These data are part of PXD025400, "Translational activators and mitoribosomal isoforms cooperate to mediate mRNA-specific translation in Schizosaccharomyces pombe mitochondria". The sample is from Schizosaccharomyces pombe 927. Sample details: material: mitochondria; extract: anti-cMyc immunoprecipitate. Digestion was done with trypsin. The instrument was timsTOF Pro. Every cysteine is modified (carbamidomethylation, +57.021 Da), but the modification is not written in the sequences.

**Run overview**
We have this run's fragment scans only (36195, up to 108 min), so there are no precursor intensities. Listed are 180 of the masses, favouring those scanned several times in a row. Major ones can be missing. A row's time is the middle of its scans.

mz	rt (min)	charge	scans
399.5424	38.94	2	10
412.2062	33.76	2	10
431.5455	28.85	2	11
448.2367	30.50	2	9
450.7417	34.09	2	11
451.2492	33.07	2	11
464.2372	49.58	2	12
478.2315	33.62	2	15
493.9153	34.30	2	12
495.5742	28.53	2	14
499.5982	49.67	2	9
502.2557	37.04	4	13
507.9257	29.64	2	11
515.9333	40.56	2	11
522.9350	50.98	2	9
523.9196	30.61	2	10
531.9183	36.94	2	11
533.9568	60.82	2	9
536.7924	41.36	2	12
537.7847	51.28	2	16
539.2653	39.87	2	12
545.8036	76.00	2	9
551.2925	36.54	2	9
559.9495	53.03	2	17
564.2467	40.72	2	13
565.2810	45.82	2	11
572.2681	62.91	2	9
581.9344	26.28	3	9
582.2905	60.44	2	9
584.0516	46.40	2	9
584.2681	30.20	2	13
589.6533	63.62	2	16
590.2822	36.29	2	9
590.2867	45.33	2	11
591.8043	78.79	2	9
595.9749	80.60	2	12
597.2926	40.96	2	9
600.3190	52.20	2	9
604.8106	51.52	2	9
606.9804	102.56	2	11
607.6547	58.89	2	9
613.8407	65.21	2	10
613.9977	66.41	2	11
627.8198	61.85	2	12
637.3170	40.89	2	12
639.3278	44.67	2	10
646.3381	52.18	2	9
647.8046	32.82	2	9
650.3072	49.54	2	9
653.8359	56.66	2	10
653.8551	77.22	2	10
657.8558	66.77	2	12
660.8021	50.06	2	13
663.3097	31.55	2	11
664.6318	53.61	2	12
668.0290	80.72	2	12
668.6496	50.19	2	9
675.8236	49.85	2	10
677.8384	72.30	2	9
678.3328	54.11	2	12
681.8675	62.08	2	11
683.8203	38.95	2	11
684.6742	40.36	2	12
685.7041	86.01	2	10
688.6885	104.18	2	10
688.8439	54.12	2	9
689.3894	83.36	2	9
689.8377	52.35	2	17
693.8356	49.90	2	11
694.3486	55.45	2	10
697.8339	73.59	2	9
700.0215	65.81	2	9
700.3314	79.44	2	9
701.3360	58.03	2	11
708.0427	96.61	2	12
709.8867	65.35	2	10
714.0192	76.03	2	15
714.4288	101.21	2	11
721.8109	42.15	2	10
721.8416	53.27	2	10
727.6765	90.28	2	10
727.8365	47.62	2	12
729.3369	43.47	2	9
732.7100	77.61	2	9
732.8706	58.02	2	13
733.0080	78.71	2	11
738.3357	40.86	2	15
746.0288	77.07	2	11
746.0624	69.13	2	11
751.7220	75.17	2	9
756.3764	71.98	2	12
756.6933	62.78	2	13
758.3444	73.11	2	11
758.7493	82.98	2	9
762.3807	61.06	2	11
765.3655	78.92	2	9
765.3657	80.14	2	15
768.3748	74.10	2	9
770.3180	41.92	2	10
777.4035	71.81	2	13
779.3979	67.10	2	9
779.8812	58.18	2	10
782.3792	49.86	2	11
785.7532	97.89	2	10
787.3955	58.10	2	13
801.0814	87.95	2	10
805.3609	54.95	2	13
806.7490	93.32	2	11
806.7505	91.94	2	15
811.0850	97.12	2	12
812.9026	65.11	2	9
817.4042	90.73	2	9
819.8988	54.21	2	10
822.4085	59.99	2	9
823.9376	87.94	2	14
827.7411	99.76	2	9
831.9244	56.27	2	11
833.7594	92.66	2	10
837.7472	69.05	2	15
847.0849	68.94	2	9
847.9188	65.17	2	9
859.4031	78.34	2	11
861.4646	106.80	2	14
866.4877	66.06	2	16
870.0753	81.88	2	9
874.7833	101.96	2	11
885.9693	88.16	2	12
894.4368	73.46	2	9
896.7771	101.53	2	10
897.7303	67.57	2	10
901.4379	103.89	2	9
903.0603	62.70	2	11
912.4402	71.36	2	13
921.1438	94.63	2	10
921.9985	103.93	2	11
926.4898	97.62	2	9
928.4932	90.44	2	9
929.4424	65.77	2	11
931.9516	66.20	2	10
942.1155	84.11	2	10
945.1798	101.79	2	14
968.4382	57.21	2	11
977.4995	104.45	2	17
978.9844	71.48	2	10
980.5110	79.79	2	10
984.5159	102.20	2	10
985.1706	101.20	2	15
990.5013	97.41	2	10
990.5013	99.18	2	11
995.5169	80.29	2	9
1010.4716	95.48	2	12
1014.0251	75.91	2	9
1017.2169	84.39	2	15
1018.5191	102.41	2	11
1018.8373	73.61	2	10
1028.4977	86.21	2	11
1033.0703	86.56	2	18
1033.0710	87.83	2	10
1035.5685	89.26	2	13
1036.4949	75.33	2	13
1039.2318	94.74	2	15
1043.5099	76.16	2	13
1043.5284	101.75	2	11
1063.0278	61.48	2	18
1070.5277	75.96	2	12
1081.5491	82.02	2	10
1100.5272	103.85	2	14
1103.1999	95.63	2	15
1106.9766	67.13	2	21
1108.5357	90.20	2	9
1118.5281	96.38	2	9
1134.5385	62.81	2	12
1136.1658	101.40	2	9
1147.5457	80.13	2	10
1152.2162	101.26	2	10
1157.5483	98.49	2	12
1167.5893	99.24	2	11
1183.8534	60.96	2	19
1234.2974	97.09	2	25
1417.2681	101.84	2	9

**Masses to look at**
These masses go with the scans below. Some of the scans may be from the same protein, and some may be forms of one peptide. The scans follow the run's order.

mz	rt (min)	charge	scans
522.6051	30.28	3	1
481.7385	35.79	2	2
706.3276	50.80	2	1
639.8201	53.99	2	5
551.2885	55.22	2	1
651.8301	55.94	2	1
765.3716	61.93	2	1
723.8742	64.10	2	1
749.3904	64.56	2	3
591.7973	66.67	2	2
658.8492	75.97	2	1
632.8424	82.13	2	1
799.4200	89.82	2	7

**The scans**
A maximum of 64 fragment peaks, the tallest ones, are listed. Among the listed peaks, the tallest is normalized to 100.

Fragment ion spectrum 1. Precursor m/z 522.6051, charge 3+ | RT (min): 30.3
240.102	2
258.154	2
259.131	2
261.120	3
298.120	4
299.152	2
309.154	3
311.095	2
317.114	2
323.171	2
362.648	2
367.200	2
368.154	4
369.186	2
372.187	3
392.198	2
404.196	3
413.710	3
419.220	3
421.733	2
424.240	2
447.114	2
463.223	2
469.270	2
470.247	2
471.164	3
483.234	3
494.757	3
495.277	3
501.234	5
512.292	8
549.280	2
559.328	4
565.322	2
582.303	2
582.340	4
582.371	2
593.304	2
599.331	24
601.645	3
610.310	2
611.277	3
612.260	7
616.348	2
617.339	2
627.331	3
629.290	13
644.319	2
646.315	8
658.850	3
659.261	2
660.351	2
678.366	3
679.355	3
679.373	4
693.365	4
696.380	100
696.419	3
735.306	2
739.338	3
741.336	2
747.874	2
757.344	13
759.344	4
Identified fragments: y4+ 512.29 | y5+ +S 599.33 | y6+ +P 696.38 | y8++ +QI 469.27 | b3+ +DQK 372.19 | b4+ +E 501.23 | b5+ +Q 629.29 | b6+ +Q 757.34 | y4-NH3+ 495.28 | y5-NH3+ 582.30 | y6-H2O+ 678.37 | y6-NH3+ 679.36 | b5-H2O+ 611.28 | b5-NH3+ 612.26 | b6-H2O+ 739.34
Candidate peptides: {"DQKEQQIPSTVHR": 0.99}

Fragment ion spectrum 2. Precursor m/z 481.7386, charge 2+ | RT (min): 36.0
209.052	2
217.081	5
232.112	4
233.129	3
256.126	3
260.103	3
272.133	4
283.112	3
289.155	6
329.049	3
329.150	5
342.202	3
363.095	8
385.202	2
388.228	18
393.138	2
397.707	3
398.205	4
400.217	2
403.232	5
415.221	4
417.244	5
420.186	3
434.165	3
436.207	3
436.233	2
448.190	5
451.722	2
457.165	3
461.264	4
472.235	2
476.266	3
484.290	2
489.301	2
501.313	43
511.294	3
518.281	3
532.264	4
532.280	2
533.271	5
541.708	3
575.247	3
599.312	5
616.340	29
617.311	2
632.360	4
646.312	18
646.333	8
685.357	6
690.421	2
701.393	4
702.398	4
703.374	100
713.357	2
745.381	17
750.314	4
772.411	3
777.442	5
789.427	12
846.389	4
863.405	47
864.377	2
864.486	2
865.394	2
Identified fragments: y3+ +VNR 388.23 | y4+ +L 501.31 | y5+ +D 616.34 | y6+ +S 703.37 | y7+ +C 863.41 | b2+ +VC 260.10 | b5+ +SDL 575.25 | y2-NH3+ 272.13 | y4-NH3+ 484.29 | y5-NH3+ 599.31 | y6-H2O+ 685.36 | y7-NH3+ 846.39 | a2+ 232.11 | int CSD 363.10 | int SDLV 415.22
Candidate peptides: {"VCSDLVNR": 0.99}

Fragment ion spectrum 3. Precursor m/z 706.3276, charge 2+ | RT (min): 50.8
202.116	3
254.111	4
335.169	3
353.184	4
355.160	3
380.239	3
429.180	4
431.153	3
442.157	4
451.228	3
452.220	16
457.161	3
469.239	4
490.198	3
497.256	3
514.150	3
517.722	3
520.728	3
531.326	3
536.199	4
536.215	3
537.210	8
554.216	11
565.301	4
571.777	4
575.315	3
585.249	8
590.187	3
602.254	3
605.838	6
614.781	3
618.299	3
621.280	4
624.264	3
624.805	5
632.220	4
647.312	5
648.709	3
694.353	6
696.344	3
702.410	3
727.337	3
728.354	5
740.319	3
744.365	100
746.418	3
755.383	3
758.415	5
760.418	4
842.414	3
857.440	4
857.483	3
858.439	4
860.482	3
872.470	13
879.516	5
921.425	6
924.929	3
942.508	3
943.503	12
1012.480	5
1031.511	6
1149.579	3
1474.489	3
Identified fragments: y4+ 452.22 | y5+ +I 565.30 | y6+ +E 694.35 | y9+ +GNF 1012.48 | b3-H2O+ 254.11 | b7-NH3+ 554.22
Candidate peptides: {"EAAGAGNFEITM(+15.99)GK": 0.90}

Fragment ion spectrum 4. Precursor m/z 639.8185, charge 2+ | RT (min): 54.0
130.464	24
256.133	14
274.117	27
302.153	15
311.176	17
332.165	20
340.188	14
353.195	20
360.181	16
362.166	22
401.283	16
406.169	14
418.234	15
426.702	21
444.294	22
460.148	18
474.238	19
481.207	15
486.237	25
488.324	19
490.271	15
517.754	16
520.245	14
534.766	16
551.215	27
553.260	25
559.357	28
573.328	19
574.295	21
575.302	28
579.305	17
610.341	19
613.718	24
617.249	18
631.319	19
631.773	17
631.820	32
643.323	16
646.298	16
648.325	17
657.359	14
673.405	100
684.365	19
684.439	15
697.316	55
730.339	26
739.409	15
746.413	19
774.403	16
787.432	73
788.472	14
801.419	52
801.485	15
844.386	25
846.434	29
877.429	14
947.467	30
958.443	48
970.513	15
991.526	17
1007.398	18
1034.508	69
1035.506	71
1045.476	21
Identified fragments: y3+ +LIR 401.28 | y4+ +S 488.32 | y5+ +A 559.36 | y6+ +N 673.41 | y7+ +N 787.43 | y8+ +C 947.47 | y8++ 474.24 | y9+ +S 1034.51 | y9++ 517.75 | y10++ +L 574.30 | b3+ +MLS 332.17 | y9+ 13C 1035.51
Candidate peptides: {"MLSCNNASLIR": 0.99}

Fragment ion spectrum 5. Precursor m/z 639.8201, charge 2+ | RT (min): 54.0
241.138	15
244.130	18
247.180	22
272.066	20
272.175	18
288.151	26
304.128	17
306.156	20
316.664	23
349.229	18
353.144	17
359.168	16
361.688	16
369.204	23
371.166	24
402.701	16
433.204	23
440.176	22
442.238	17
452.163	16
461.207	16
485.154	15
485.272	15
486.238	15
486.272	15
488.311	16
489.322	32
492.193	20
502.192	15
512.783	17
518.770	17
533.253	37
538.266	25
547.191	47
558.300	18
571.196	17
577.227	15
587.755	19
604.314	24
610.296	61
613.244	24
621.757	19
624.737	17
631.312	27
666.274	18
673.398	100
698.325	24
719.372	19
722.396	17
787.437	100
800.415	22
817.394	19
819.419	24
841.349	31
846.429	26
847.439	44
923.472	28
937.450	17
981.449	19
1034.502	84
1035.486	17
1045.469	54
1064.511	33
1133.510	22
Same precursor as scan 4 and at about the same time. The peaks in common include scan 4's y4+, y6+, y7+ and y9+.
Identified fragments: y4+ 488.31 | y6+ +NA 673.40 | y7+ +N 787.44 | y9+ +SC 1034.50 | b4+ 492.19
Candidate peptides: {"MLSCNNASLIR": 0.90}

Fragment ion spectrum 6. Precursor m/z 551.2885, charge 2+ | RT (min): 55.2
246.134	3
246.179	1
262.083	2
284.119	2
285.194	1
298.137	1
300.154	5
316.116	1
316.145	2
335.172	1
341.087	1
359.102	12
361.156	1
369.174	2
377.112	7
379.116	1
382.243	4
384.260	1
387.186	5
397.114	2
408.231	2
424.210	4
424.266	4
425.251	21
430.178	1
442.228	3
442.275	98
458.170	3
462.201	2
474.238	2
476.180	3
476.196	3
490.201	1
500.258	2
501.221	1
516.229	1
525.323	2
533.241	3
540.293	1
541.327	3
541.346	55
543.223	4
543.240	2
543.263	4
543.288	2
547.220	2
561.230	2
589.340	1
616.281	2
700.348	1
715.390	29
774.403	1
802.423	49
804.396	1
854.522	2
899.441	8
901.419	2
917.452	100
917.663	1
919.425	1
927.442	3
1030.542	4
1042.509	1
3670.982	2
Identified fragments: y7+ 917.45 | y8+ +L 1030.54 | b4+ 500.26 | b8+ 927.44 | y7-H2O+ 899.44
Candidate peptides: {"ALEWLQGER": 0.25}

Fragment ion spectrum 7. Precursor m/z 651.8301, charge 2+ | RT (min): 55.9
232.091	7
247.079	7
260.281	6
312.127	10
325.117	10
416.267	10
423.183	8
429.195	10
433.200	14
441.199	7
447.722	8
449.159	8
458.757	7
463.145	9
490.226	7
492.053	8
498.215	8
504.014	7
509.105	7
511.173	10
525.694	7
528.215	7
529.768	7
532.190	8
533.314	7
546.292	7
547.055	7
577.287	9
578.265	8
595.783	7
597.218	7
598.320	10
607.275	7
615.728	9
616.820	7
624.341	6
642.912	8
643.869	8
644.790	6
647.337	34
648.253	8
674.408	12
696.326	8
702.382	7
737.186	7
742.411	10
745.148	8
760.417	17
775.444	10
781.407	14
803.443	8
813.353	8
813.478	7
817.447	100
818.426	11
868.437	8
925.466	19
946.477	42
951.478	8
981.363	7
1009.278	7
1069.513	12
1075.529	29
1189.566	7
Identified fragments: y3+ +EER 433.20 | y4+ +L 546.29 | y5+ +T 647.34 | y6+ +I 760.42 | y7+ +G 817.45 | y8+ +E 946.48 | y9+ +E 1075.53 | y10+ +N 1189.57 | y6-H2O+ 742.41 | int EEGI 429.20
Candidate peptides: {"LNEEGITLEER": 0.99}

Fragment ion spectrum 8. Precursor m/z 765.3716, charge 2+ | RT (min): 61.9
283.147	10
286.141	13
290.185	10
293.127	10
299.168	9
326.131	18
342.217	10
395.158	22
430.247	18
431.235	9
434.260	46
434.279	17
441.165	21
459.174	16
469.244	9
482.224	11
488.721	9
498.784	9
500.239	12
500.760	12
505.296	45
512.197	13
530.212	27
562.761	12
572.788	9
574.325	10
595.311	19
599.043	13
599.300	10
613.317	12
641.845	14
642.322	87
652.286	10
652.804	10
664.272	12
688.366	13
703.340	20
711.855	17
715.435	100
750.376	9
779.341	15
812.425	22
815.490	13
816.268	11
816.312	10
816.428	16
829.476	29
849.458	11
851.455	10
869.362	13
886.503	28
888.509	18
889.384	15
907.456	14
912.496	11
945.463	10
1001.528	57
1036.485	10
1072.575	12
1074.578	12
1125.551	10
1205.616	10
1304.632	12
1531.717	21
Identified fragments: y4+ 434.26 | y5+ +A 505.30 | y7+ +PI 715.44 | y8+ +N 829.48 | y9+ +G 886.50 | b4+ 459.17 | b5+ +A 530.21 | y13-H2O++ 642.32 | b3-H2O+ 326.13 | b4-H2O+ 441.17 | b5-H2O+ 512.20
Candidate peptides: {"EVDDANGNPIASLSK": 0.99}

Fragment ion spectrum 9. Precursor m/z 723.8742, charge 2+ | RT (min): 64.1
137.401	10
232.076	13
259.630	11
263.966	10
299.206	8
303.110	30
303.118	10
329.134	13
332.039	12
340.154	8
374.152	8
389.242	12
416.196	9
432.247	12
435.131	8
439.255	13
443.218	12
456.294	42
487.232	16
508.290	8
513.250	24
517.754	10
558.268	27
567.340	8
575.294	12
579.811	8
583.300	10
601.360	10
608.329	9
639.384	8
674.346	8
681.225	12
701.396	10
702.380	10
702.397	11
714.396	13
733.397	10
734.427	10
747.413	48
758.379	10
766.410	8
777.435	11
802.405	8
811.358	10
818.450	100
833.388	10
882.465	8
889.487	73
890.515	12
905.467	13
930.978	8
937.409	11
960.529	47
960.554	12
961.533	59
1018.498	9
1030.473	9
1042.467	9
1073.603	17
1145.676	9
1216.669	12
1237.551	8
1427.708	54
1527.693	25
Identified fragments: y4+ 456.29 | y6+ +YQ 747.41 | y7+ +A 818.45 | y8+ +A 889.49 | y9+ +A 960.53 | y10+ +L 1073.60 | b2+ +AC 232.08 | b3+ +A 303.11 | b4+ +A 374.15 | b5+ +L 487.23 | b6+ +A 558.27 | int CAAL 416.20
Candidate peptides: {"ACAALAAAYQPLAR": 0.99}

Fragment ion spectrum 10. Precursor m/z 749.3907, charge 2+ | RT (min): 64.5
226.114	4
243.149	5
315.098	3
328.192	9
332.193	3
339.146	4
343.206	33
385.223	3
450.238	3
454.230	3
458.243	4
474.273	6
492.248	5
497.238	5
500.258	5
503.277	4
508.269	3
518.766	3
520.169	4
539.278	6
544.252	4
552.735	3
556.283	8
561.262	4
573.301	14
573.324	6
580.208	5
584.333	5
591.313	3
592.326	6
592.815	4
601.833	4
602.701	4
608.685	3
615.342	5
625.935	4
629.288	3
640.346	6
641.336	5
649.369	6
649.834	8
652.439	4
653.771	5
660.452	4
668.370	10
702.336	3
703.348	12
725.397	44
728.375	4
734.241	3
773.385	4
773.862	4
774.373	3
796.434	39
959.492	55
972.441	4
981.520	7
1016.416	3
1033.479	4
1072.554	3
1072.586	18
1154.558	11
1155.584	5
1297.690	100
Identified fragments: y3+ +PAR 343.21 | y4+ +D 458.24 | y6+ +PI 668.37 | y7+ +G 725.40 | y8+ +A 796.43 | y9+ +Y 959.49 | y10+ +L 1072.59 | y12+ +PQ 1297.69 | b5+ 539.28 | b6+ +Y 702.34 | b7+ +A 773.39 | b11+ 1155.58 | y12-H2O++ 640.35 | int PQLYA 573.30
Candidate peptides: {"AEPQLYAGPIDPAR": 0.99}

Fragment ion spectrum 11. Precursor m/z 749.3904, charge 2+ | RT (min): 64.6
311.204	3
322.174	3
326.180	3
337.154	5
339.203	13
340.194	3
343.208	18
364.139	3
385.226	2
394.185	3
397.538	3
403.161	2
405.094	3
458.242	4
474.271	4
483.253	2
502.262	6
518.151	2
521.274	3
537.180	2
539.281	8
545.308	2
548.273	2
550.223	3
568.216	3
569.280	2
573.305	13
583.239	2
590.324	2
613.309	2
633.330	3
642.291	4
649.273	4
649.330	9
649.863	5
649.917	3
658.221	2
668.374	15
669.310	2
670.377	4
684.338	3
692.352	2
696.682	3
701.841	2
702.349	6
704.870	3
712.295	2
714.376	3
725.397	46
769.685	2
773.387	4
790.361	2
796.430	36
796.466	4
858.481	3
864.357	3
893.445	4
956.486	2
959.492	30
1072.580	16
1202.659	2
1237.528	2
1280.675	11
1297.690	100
Same precursor as scan 10 and at about the same time. Shared peaks include scan 10's y3+, y4+, y6+, y7+, y8+, y9+, y10+ and y12+.
Identified fragments: y3+ +PAR 343.21 | y4+ +D 458.24 | y6+ +PI 668.37 | y7+ +G 725.40 | y8+ +A 796.43 | y9+ +Y 959.49 | y10+ +L 1072.58 | y12+ +PQ 1297.69 | b5+ 539.28 | b6+ +Y 702.35 | b7+ +A 773.39 | y3-NH3+ 326.18 | y12-NH3+ 1280.68 | y13-H2O++ 704.87 | b5-H2O+ 521.27 | b6-H2O+ 684.34 | int PQL 339.20 | int PQLYA 573.31
Candidate peptides: {"AEPQLYAGPIDPAR": 0.99}

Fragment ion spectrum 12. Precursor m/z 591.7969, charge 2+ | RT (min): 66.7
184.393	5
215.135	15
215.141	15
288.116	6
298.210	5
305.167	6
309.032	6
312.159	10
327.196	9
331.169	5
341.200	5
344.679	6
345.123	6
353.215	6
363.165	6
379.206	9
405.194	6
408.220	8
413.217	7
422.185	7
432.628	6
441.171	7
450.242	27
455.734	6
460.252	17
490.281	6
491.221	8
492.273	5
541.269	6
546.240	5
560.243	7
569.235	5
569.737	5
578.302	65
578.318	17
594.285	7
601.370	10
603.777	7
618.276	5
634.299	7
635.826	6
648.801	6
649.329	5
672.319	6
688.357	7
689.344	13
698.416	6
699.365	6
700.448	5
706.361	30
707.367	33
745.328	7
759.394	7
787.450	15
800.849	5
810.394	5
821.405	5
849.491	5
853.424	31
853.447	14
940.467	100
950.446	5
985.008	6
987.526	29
Identified fragments: y3+ +FGR 379.21 | y4+ +A 450.24 | y5+ +Q 578.30 | y6+ +Q 706.36 | y7+ +F 853.42 | y8+ +S 940.47 | y6-NH3+ 689.34 | b3-H2O+ 312.16 | a2+ 215.14 | int SFQ 363.17 | int SFQQ 491.22
Candidate peptides: {"EISFQQAFGR": 0.99}

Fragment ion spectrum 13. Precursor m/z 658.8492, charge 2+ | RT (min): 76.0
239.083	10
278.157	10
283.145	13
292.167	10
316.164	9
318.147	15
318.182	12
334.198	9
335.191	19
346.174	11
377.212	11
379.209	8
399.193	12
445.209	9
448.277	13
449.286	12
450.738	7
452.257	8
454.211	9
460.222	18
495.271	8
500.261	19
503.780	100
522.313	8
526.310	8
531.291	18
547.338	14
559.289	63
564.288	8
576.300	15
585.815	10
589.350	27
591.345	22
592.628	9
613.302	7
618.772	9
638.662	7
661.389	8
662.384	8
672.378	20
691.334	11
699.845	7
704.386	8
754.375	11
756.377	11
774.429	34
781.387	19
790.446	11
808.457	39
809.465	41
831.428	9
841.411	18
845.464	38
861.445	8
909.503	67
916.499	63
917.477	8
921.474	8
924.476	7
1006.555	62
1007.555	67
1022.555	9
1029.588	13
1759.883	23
Identified fragments: y3+ +TSK 335.19 | y4+ +I 448.28 | y5+ +V 547.34 | y6+ +N 661.39 | y7+ +F 808.46 | y8+ +T 909.50 | y9+ +P 1006.56 | y9++ 503.78 | y7-H2O+ 790.45 | y9-NH3++ 495.27 | y10-H2O++ 576.30 | a2+ 283.15 | int PTF 346.17 | int PTFN 460.22 | int PTFNV 559.29 | y7+ 13C 809.47 | y9+ 13C 1007.56
Candidate peptides: {"FYPTFNVITSK": 0.99}

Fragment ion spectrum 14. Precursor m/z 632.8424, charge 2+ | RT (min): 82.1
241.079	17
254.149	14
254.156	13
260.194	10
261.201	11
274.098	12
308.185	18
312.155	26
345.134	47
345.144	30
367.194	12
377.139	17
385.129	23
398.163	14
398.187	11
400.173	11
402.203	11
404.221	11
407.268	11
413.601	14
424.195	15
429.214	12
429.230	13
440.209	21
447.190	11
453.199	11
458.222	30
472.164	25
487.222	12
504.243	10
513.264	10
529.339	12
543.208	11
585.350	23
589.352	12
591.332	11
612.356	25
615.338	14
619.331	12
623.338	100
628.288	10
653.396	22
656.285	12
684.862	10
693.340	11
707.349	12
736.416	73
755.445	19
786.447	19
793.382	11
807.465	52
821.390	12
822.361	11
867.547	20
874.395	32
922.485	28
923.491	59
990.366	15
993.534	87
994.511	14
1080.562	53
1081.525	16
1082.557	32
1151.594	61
Identified fragments: y2+ +LK 260.19 | y3+ +F 407.27 | y5+ +SE 623.34 | y6+ +L 736.42 | y7+ +A 807.47 | y8+ +D 922.49 | y9+ +A 993.53 | y10+ +S 1080.56 | y11+ +A 1151.59 | b5+ 458.22 | b3-H2O+ 254.15 | b5-H2O+ 440.21
Candidate peptides: {"IASADALSEFLK": 0.99}

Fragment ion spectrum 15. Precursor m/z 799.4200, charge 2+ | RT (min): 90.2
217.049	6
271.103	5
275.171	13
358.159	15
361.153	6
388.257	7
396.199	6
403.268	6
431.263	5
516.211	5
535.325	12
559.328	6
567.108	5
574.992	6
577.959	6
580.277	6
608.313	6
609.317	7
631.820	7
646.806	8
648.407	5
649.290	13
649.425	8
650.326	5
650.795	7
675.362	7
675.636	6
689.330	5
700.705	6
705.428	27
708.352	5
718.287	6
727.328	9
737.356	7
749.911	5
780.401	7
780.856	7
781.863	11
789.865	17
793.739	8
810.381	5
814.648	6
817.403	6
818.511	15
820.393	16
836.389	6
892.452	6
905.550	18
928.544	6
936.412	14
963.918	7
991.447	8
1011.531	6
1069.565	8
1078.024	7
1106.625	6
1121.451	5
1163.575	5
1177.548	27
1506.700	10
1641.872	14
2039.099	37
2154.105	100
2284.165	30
Identified fragments: -
Candidate peptides: no peptide assigned

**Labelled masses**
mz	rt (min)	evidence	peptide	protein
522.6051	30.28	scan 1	DQKEQQIPSTVHR	rps20
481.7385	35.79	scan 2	VCSDLVNR	rps20
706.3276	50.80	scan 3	EAAGAGNFEITM(+15.99)GK	tor2
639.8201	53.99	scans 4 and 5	MLSCNNASLIR	tor2
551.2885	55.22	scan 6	ALEWLQGER (only a guess)	tor2, if the peptide is right
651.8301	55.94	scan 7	LNEEGITLEER	tor2
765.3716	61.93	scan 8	EVDDANGNPIASLSK	thi9
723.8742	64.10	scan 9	ACAALAAAYQPLAR	tor2
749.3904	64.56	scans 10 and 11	AEPQLYAGPIDPAR	thi9
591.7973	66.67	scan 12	EISFQQAFGR	tor2
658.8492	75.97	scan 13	FYPTFNVITSK	tor2
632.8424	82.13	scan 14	IASADALSEFLK	tor2
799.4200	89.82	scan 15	unknown	-

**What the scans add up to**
- Scans 1 and 2: 2 peptides of Small ribosomal subunit protein uS10 (rps20, O74893). These scans cover residues 7-19 and 35-42 of its 118 residues.
- Scans 3, 4, 5, 7, 9, 12, 13 and 14: 7 peptides of Serine/threonine-protein kinase tor2 (tor2, Q9Y7K2). These scans cover residues 185-196, 1018-1028, 1152-1165, 1317-1330, 1869-1878, 1958-1968 and 2265-2275 of its 2337 residues. Scan 6 may belong here too.
- Scans 8, 10 and 11: 2 peptides of Thiamine transporter thi9 (thi9, Q9UT18). These scans cover residues 27-40 and 285-299 of its 591 residues.